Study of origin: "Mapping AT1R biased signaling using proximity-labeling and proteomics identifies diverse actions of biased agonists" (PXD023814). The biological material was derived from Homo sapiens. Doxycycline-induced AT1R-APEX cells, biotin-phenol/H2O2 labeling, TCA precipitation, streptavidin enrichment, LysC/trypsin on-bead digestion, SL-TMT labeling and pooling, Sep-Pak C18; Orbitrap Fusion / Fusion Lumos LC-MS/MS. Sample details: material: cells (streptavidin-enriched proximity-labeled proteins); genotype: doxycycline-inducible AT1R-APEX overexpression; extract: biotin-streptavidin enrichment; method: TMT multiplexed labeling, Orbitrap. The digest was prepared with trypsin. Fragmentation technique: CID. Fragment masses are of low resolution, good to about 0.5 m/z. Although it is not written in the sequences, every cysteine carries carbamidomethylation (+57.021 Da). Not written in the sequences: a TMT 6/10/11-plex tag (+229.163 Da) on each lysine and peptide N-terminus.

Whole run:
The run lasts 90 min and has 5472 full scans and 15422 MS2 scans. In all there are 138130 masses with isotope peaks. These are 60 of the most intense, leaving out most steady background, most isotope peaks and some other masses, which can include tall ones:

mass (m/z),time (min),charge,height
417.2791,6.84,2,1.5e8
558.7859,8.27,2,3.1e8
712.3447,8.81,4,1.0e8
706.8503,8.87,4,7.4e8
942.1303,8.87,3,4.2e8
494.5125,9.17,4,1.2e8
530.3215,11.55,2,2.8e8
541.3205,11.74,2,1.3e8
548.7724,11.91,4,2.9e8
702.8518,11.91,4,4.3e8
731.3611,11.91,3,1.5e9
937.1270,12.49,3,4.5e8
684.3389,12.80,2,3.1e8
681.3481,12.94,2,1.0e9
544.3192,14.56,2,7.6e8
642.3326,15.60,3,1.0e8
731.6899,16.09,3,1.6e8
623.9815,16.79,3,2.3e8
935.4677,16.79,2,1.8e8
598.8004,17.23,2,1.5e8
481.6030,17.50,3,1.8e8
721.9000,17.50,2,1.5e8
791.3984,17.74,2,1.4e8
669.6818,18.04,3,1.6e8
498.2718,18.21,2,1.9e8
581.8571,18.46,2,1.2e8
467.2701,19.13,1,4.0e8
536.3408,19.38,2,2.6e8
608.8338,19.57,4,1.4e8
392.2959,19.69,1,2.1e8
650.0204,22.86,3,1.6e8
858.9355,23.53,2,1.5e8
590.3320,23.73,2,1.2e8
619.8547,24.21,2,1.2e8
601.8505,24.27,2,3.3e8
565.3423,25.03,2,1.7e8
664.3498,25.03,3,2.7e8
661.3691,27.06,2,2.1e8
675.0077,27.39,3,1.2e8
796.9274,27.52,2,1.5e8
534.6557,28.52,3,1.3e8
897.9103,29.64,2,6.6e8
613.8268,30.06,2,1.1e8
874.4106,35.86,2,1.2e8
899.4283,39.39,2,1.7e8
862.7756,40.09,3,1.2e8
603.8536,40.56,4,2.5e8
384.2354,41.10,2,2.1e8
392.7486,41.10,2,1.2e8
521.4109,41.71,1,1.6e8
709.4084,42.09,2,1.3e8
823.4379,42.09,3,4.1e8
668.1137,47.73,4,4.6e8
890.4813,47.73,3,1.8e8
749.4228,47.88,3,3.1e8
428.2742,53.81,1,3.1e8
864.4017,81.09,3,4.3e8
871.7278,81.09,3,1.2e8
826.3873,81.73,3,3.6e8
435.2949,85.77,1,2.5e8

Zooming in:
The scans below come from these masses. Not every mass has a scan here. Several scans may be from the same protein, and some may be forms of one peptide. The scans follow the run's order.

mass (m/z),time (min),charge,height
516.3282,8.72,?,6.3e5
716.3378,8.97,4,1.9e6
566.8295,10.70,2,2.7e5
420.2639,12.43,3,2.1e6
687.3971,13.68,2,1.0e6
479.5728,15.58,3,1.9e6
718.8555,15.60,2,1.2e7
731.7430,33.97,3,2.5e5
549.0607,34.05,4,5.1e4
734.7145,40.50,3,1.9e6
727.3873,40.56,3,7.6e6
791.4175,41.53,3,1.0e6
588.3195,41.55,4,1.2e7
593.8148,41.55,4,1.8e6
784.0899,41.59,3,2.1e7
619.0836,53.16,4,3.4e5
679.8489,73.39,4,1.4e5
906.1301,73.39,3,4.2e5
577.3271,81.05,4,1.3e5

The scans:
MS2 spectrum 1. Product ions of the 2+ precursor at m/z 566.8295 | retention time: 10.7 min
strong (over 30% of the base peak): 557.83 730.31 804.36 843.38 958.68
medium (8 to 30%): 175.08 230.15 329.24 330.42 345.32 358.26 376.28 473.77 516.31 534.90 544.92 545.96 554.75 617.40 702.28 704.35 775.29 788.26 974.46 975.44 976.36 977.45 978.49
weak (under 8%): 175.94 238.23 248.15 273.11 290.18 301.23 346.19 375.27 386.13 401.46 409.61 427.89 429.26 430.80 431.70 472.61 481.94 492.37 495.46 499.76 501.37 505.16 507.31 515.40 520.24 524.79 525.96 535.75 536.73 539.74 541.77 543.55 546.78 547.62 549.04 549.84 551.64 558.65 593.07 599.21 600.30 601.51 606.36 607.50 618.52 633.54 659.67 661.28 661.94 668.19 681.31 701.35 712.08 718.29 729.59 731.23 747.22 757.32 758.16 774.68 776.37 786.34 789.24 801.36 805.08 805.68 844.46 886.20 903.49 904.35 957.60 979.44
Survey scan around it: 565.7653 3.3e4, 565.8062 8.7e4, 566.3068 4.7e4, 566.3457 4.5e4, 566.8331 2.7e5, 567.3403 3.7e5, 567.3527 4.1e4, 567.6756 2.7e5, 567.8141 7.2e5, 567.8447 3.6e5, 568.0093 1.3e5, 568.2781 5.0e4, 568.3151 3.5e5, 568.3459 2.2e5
Labelled peaks: 175.08 y1 +R, 290.18 y2 +D, 704.35 y6, 775.29 y7 +A, 358.26 b1 +Q, 429.26 b2 +A, 730.31 b5 +STL, 843.38 b6 +I, 958.68 b7 +D, 516.31 b3 or y4, 617.40 y5 or b4, 557.83 parent-H2O++, 731.23 b5 M+1, 776.37 y7 M+1, 844.46 b6 M+1
Top candidate: QASTLIDR
ID confidence: 0.99
From: Band 4.1-like protein 2 (EPB41L2, O43491)

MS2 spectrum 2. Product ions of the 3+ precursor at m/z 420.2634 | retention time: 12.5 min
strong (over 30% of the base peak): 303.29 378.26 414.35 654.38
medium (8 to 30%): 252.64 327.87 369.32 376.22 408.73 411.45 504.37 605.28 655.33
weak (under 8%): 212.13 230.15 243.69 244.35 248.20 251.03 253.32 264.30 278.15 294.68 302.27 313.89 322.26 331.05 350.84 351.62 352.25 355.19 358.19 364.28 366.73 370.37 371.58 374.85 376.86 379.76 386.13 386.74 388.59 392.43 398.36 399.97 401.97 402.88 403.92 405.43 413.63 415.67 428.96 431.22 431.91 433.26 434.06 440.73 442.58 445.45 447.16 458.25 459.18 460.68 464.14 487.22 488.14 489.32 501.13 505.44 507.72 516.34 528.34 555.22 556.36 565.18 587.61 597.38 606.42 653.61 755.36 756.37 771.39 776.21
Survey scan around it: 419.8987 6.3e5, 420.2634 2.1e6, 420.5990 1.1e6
Labelled peaks: 376.22 y1 +K, 504.37 y2 +Q, 252.64 y2++, 605.28 y3 +T, 303.29 y3++, 458.25 b2 +VE, 555.22 b3 +P, 654.38 b4 +V, 327.87 b4++, 755.36 b5 +T, 378.26 b5++, 369.32 b5-H2O++, 414.35 parent-H2O+++, 459.18 b2 M+1, 505.44 y2 M+1, 556.36 b3 M+1, 606.42 y3 M+1, 655.33 b4 M+1, 756.37 b5 M+1
Top candidate: VEPVTQK
ID confidence: 0.95
From: Band 4.1-like protein 2 (EPB41L2, O43491)

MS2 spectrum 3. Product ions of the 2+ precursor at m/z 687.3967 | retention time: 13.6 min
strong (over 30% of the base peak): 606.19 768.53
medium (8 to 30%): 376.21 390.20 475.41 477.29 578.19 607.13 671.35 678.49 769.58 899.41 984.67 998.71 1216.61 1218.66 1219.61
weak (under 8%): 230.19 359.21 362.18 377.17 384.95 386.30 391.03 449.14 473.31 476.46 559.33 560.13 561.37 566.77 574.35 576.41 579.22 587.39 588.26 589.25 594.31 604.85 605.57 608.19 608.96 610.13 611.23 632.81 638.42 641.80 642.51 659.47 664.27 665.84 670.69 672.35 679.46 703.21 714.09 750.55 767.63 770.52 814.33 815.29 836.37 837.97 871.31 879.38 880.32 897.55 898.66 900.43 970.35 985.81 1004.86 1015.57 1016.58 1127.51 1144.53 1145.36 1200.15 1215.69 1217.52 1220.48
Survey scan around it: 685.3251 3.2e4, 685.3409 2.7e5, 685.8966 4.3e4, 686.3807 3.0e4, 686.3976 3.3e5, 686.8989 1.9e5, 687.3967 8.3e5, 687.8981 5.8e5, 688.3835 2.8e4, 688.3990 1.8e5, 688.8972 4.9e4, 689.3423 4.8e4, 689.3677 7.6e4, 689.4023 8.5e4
Labelled peaks: 376.21 y1 +K, 475.41 y2 +V, 574.35 y3 +V, 671.35 y4 +P, 768.53 y5 +P, 384.95 y5++, 897.55 y6 +E, 984.67 y7 +S, 390.20 b1 +C, 477.29 b2 +S, 606.19 b3 +E, 703.21 b4 +P, 899.41 b6 +PV, 998.71 b7 +V, 359.21 y1-NH3, 750.55 y5-H2O, 588.26 b3-H2O, 362.18 a1, 578.19 a3, 678.49 parent-H2O++, 377.17 y1 M+1, 391.03 b1 M+1, 476.46 y2 M+1, 589.25 b3-H2O M+1, 607.13 b3 M+1, 672.35 y4 M+1, 769.58 y5 M+1, 898.66 y6 M+1, 900.43 b6 M+1, 985.81 y7 M+1
Top candidate: CSEPPVVK
ID confidence: 0.99
From: Band 4.1-like protein 2 (EPB41L2, O43491)

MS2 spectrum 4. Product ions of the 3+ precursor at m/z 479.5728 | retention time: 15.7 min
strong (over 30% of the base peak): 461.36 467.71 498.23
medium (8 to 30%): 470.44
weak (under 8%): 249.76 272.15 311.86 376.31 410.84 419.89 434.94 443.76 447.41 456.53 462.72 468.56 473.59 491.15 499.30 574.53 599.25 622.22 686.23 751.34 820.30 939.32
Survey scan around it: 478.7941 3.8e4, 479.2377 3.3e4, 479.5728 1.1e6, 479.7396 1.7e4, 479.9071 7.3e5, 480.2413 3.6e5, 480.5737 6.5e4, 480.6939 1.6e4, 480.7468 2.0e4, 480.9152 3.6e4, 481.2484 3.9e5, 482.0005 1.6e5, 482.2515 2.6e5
Labelled peaks: 498.23 y4, 249.76 y4++, 599.25 y5 +T, 686.23 y6 +S, 622.22 b3 +NFM, 376.31 b4++ +E, 470.44 b6++ +ST, 461.36 b6-H2O++, 499.30 y4 M+1
Top candidate: NFMESTPEPR
ID confidence: 0.99
From: Band 4.1-like protein 2 (EPB41L2, O43491)

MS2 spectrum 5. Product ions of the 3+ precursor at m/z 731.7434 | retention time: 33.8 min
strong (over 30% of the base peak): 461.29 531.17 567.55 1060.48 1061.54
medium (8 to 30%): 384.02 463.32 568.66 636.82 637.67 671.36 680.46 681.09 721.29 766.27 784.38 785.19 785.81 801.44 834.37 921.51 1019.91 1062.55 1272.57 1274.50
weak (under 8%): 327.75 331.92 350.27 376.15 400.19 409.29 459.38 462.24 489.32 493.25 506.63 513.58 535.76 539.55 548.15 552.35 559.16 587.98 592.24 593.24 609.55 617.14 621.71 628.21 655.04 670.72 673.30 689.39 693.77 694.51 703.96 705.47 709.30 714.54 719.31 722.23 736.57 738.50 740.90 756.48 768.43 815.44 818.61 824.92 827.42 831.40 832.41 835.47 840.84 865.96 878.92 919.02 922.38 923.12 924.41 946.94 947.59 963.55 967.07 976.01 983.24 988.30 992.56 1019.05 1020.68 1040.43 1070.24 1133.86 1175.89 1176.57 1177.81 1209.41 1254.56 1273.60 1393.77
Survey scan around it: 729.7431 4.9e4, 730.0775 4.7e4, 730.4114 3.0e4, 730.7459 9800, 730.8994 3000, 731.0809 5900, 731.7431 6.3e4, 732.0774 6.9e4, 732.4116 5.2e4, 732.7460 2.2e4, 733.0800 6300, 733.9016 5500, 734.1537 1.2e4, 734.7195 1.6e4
Labelled peaks: 376.15 y1 +K, 463.32 y2 +S, 592.24 y3 +E, 721.29 y4 +E, 834.37 y5 +I, 963.55 y6 +E, 1060.48 y7 +P, 531.17 y7++, 1272.57 y9 +PD, 636.82 y9++, 705.47 y10++ +H, 840.84 y13++ +GTI, 946.94 y15++ +VL, 400.19 b2 +AV, 671.36 b5 +LGT, 784.38 b6 +I, 921.51 b7 +H, 461.29 b7++, 567.55 b9++ +PD, 680.46 b11++ +PE, 801.44 b13++ +IE, 865.96 b14++ +E, 722.23 y4 M+1, 785.19 b6 M+1, 835.47 y5 M+1, 922.38 b7 M+1, 1273.60 y9 M+1
Top candidate: AVLGTIHPDPEIEESK
ID confidence: 0.99
From: Transport and Golgi organization protein 1 homolog (MIA3, Q5JRA6)

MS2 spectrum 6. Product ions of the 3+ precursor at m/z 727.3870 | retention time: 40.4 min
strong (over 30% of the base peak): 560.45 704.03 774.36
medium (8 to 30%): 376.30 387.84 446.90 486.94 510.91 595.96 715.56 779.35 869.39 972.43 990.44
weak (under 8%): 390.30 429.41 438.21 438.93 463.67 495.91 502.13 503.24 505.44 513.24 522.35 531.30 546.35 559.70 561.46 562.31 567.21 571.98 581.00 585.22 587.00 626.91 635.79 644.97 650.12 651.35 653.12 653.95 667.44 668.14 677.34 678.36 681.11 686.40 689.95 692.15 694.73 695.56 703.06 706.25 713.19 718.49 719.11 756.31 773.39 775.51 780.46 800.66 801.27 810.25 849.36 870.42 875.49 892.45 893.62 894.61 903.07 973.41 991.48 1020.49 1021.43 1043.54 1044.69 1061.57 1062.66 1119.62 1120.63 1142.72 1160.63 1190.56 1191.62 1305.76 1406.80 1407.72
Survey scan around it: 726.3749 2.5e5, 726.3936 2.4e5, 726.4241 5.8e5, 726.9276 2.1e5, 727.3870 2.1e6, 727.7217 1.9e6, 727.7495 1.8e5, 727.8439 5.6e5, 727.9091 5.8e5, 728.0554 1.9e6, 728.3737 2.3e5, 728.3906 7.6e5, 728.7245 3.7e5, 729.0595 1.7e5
Labelled peaks: 376.30 y1 +K, 562.31 y3 +GE, 677.34 y4 +D, 774.36 y5 +P, 387.84 y5++, 875.49 y6 +T, 438.21 y6++, 990.44 y7 +D, 1061.57 y8 +A, 531.30 y8++, 581.00 y9++ +V, 503.24 b3 +SSV, 779.35 b5 +FE, 892.45 b6 +L, 446.90 b6++, 1020.49 b7 +Q, 510.91 b7++, 1119.62 b8 +V, 560.45 b8++, 1190.56 b9 +A, 595.96 b9++, 1406.80 b11 +DT, 704.03 b11++, 903.07 b15++, 756.31 y5-H2O, 972.43 y7-H2O, 486.94 y7-H2O++, 1043.54 y8-H2O, 522.35 y8-H2O++, 678.36 y4 M+1, 775.51 y5 M+1, 780.46 b5 M+1, 893.62 b6 M+1, 973.41 y7-H2O M+1, 991.48 y7 M+1, 1021.43 b7 M+1, 1044.69 y8-H2O M+1, 1062.66 y8 M+1, 1120.63 b8 M+1, 1191.62 b9 M+1, 1407.72 b11 M+1
Top candidate: SSVFELQVADTPDGEK
ID confidence: 0.99
From: Protocadherin-7 (PCDH7, O60245)

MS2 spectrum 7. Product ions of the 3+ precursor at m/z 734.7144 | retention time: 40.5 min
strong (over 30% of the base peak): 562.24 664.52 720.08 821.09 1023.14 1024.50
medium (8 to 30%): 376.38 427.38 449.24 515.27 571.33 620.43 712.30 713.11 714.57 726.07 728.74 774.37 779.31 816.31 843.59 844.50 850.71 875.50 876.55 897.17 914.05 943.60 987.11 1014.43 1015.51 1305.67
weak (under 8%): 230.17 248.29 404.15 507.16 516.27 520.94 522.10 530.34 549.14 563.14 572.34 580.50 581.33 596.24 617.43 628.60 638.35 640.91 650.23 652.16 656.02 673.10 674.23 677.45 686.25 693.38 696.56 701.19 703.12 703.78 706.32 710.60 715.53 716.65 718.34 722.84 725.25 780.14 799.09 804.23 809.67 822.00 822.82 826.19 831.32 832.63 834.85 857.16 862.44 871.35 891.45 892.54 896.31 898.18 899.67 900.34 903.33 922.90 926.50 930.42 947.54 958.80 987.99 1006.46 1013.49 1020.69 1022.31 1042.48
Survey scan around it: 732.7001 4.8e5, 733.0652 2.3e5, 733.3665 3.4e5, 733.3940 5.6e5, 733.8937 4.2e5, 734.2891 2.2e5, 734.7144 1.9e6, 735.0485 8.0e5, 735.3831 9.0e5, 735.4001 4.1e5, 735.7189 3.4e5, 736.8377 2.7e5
Labelled peaks: -
Top candidate: none found

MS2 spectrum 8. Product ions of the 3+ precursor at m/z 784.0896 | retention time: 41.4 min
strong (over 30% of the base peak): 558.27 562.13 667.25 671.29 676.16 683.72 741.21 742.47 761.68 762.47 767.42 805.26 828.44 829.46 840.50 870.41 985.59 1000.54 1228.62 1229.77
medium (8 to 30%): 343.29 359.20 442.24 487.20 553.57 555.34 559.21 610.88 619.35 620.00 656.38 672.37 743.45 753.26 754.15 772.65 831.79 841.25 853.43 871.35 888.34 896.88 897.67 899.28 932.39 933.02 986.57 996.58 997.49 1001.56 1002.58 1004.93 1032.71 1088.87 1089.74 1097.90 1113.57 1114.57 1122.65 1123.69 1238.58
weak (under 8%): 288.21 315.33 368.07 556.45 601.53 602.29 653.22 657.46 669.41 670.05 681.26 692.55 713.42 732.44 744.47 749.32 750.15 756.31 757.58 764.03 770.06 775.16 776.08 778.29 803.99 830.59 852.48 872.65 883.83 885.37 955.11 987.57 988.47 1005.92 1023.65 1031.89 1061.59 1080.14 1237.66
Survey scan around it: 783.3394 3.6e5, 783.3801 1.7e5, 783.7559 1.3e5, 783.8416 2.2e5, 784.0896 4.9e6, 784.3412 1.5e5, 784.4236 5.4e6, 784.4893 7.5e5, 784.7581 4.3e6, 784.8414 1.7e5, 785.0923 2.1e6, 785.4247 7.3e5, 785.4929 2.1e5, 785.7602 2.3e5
Labelled peaks: 288.21 y2 +IR, 359.20 y3 +A, 487.20 y4 +Q, 558.27 y5 +A, 671.29 y6 +L, 742.47 y7 +A, 870.41 y8 +Q, 985.59 y9 +D, 1122.65 y10 +H, 562.13 y10++, 1237.66 y11 +D, 619.35 y11++, 676.16 y12++ +I, 761.68 y14++ +GD, 955.11 y18++, 1004.93 y19++ +V, 343.29 b1 +I, 442.24 b2 +V, 555.34 b3 +I, 656.38 b4 +T, 713.42 b5 +G, 828.44 b6 +D, 885.37 b7 +G, 1000.54 b8 +D, 1113.57 b9 +I, 1228.62 b10 +D, 683.72 b11++ +H, 741.21 b12++ +D, 805.26 b13++ +Q, 840.50 b14++ +A, 896.88 b15++ +L, 932.39 b16++ +A, 996.58 b17++ +Q, 1031.89 b18++ +A, 1088.87 b19++ +I, 852.48 y8-H2O, 853.43 y8-NH3, 556.45 b3 M+1, 559.21 y5 M+1, 657.46 b4 M+1, 672.37 y6 M+1, 743.45 y7 M+1, 829.46 b6 M+1, 871.35 y8 M+1, 986.57 y9 M+1, 1001.56 b8 M+1, 1123.69 y10 M+1
Top candidate: IVITGDGDIDHDQALAQAIR
ID confidence: 0.99
From: Band 4.1-like protein 2 (EPB41L2, O43491)

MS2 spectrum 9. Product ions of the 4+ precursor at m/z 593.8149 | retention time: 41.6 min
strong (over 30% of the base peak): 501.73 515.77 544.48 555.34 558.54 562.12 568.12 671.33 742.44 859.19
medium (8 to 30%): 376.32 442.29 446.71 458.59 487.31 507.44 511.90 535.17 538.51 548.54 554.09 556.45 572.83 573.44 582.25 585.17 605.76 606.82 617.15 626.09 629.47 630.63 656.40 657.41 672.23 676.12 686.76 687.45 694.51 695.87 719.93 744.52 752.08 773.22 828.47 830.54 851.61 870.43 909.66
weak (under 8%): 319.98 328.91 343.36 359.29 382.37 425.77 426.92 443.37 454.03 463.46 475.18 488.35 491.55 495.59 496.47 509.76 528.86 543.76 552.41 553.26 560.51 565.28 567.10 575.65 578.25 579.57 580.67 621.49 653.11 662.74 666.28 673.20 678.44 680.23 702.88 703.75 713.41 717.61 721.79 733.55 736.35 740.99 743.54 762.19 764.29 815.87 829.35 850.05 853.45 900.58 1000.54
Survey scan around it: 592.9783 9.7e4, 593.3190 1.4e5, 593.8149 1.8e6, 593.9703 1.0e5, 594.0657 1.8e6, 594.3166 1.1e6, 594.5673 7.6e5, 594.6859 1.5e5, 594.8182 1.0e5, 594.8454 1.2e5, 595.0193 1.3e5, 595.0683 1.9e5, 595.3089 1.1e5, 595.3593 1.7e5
Relative to scan 8, this peptide measures about 21.98 Da heavier. Recurring here: scan 8's b6, b8, y3, y4, y6, y7, y8 and y10++. Moved by the same mass, divided by the ion's charge: that scan's b11++ to 694.51, b12++ to 752.08, b13++ to 815.87, b14++ to 851.61, y11++ to 630.63.
Labelled peaks: 359.29 y3 +AIR, 487.31 y4 +Q, 671.33 y6 +LA, 742.44 y7 +A, 870.43 y8 +Q, 562.12 y10++ +HD, 630.63 y11++ +D(+21.98), 686.76 y12++ +I, 744.52 y13++ +D, 515.77 y14+++ +G, 830.54 y15++ +D, 859.19 y16++ +G, 909.66 y17++ +T, 442.29 b2 +IV, 555.34 b3 +I, 656.40 b4 +T, 713.41 b5 +G, 828.47 b6 +D, 1000.54 b8 +GD, 626.09 b10++ +ID(+21.98), 694.51 b11++ +H, 752.08 b12++ +D, 815.87 b13++ +Q, 851.61 b14++ +A, 853.45 y8-NH3, 443.37 b2 M+1, 488.35 y4 M+1, 556.45 b3 M+1, 743.54 y7 M+1, 829.35 b6 M+1
Top candidate: IVITGDGDIDHDQALAQAIR with a sodium ion in place of a proton (+21.982 Da); the site is not settled
ID confidence: 0.90
From: Band 4.1-like protein 2 (EPB41L2, O43491)

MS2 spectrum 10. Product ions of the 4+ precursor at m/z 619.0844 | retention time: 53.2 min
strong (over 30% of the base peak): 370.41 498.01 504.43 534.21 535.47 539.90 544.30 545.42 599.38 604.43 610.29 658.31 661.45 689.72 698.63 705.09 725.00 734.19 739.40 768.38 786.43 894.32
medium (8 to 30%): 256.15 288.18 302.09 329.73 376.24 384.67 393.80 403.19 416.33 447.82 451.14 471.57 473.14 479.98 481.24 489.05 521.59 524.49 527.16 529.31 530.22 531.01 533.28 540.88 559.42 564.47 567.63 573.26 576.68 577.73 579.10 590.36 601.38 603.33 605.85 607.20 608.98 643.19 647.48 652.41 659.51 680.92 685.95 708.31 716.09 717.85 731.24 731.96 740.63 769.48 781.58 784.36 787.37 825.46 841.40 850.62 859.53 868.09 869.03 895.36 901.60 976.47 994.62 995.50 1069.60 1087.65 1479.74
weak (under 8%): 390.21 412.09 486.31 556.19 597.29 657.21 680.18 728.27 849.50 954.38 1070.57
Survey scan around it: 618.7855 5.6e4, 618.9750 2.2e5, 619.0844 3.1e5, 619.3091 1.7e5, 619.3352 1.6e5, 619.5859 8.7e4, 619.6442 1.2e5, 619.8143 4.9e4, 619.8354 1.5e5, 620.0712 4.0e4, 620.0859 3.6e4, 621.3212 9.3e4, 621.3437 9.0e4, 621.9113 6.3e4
Labelled peaks: 288.18 y2 +LR, 529.31 y4 +LQ, 739.40 y6 +PI, 370.41 y6++, 994.62 y9 +PGT, 498.01 y9++, 533.28 y10++ +A, 698.63 y13++ +ENS, 734.19 y14++ +A, 708.31 b4, 390.21 b5++ +A, 894.32 b6 +D, 504.43 b7++ +L, 661.45 b10++ +AEN, 705.09 b11++ +S, 1479.74 b12 +A, 868.09 b15++ +PGT, 652.41 b10-H2O++, 416.33 y3 or b2, 895.36 b6 M+1, 995.50 y9 M+1
Top candidate: SVYEADLAENSAPGTPILQLR
ID confidence: 0.99
From: Protocadherin-7 (PCDH7, O60245)

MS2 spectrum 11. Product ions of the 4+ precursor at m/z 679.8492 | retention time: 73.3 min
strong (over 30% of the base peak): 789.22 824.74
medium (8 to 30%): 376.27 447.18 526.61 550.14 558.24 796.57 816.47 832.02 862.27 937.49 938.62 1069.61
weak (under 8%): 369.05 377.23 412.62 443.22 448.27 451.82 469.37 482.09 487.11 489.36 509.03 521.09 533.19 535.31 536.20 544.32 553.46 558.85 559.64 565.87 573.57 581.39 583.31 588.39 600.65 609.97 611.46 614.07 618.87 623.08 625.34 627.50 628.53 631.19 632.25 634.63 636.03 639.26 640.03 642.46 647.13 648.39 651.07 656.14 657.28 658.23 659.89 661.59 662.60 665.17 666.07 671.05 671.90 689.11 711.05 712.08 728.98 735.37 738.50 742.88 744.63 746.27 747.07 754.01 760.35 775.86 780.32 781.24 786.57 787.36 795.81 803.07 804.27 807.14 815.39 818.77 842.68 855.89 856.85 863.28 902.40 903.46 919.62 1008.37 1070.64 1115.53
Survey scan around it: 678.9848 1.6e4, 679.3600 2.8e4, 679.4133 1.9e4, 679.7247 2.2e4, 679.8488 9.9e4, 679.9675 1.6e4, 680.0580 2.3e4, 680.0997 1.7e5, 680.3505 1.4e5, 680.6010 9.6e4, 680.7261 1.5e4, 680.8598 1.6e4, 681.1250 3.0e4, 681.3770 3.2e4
Labelled peaks: 588.39 y5, 816.47 y7 +DL, 1069.61 y10 +PGV, 443.22 b2 +NV, 902.40 b7, 558.24 b9++ +NV, 789.22 b13++, 824.74 b14++ +A, 903.46 b7 M+1, 1070.64 y10 M+1
Top candidate: NVSTGDVNVEM(+15.99)NAAPGVDLTQLLN
ID confidence: 0.90
From: Keratin, type I cytoskeletal 10 (KRT10, P13645) (or a close relative), a common contaminant

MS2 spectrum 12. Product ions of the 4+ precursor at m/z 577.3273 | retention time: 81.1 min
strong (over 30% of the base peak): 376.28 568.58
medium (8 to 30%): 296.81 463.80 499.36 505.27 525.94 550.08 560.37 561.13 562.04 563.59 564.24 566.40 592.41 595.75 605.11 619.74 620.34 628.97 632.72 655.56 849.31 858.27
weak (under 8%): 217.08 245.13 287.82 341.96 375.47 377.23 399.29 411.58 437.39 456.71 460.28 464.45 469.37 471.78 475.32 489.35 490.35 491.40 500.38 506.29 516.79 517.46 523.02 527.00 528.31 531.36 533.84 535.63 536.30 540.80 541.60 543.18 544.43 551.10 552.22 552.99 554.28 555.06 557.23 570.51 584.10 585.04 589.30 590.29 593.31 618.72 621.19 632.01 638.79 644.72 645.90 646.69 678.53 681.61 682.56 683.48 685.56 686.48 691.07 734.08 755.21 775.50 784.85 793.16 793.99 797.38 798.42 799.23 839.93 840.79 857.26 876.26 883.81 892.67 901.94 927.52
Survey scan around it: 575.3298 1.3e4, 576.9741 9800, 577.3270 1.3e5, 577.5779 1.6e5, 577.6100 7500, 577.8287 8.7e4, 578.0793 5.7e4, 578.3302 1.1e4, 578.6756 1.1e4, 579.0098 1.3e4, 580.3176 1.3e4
Labelled peaks: 376.28 y1 +K, 505.27 y2 +E, 592.41 y3 +S, 296.81 y3++, 525.94 y7++, 605.11 y9++ +SA, 655.56 y10++ +T, 682.56 b4, 463.80 b6++ +DE, 499.36 b7++ +A, 550.08 b8++ +T, 628.97 b10++ +SA, 858.27 b14++, 377.23 y1 M+1, 506.29 y2 M+1, 683.48 b4 M+1
Top candidate: ILLLDEATSALDTESEK
ID confidence: 0.99
From: ATP-dependent translocase ABCB1 (ABCB1, P08183) (or a close relative)

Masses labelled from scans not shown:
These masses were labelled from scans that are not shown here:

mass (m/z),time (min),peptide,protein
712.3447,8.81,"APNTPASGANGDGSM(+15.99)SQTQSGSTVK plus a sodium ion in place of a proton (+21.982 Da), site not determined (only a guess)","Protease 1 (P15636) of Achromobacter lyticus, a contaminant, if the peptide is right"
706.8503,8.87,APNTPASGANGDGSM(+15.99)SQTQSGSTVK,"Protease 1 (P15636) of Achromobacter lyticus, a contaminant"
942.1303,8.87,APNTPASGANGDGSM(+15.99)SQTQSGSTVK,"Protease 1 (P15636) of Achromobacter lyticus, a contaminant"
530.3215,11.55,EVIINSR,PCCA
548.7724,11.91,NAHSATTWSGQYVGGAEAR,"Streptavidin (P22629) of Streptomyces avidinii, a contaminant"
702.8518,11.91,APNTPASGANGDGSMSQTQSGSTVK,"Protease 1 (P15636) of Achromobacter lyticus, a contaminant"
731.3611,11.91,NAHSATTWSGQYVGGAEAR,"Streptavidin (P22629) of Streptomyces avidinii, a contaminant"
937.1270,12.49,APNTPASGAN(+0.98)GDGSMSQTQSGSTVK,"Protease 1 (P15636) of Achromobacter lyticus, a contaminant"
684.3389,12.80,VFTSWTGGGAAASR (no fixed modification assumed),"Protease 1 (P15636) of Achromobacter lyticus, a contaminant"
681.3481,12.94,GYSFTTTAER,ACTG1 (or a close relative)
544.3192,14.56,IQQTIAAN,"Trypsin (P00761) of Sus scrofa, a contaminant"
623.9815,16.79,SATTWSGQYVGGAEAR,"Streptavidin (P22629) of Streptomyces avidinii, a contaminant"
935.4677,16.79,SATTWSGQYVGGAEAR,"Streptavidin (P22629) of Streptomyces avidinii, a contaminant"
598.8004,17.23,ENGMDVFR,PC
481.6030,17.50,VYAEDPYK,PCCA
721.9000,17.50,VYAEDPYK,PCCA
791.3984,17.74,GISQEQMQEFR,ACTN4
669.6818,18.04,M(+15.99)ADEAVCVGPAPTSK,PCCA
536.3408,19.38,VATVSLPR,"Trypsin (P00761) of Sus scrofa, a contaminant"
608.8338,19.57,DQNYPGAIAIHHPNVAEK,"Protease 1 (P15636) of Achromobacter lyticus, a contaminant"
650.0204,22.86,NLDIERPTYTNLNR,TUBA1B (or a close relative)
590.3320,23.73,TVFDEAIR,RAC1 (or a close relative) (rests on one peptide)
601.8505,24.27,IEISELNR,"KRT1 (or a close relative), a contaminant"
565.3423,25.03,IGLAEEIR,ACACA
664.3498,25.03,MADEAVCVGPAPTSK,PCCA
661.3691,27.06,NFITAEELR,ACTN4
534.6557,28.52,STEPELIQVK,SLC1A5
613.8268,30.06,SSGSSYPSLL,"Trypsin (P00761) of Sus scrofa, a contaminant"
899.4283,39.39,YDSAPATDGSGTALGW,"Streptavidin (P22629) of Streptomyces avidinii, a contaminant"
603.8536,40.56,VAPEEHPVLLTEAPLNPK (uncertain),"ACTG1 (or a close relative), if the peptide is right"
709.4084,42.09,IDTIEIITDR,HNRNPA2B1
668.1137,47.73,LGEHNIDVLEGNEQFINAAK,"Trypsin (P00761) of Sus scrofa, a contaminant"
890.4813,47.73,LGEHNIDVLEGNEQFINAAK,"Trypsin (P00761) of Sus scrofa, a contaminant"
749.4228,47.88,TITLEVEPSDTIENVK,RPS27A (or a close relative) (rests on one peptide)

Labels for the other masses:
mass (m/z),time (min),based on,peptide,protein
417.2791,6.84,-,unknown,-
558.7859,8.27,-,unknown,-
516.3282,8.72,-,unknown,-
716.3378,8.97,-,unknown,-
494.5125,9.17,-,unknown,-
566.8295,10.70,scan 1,QASTLIDR,EPB41L2
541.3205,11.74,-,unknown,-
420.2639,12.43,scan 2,VEPVTQK,EPB41L2
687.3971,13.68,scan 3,CSEPPVVK,EPB41L2
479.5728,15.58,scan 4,NFMESTPEPR,EPB41L2
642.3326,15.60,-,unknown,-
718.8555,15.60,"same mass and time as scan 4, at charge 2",NFMESTPEPR,EPB41L2
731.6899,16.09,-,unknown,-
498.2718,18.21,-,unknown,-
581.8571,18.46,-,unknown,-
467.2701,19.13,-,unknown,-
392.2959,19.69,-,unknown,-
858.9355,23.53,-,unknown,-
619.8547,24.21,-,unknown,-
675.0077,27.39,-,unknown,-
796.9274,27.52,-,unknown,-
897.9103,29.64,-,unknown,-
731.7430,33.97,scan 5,AVLGTIHPDPEIEESK,MIA3
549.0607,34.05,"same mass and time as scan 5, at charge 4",AVLGTIHPDPEIEESK,MIA3
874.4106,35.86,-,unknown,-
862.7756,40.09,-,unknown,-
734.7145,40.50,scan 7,unknown,-
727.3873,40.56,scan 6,SSVFELQVADTPDGEK,PCDH7
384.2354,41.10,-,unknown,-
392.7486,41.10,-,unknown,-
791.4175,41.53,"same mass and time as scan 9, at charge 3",IVITGDGDIDHDQALAQAIR + a sodium ion in place of a proton (+21.982 Da) (site open),EPB41L2
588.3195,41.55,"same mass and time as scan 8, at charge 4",IVITGDGDIDHDQALAQAIR,EPB41L2
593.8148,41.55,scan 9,"IVITGDGDIDHDQALAQAIR plus a sodium ion in place of a proton (+21.982 Da), site not determined",EPB41L2
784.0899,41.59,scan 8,IVITGDGDIDHDQALAQAIR,EPB41L2
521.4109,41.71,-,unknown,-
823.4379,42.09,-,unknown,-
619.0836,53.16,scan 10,SVYEADLAENSAPGTPILQLR,PCDH7
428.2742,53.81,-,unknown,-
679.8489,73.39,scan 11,NVSTGDVNVEM(+15.99)NAAPGVDLTQLLN,"KRT10 (or a close relative), a contaminant"
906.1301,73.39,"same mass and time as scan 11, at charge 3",NVSTGDVNVEM(+15.99)NAAPGVDLTQLLN,"KRT10 (or a close relative), a contaminant"
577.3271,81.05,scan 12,ILLLDEATSALDTESEK,ABCB1 (or a close relative)
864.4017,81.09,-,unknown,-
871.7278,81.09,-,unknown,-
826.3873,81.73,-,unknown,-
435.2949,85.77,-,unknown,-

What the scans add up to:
- Scans 1, 2, 3, 4, 8 and 9: 5 peptides of Band 4.1-like protein 2 (EPB41L2, O43491). These scans cover residues 527-534, 654-663, 726-732, 867-874 and 958-977 of its 1005 residues.
- Scans 6 and 10: 2 peptides of Protocadherin-7 (PCDH7, O60245). These scans cover residues 241-256 and 311-331 of its 1069 residues.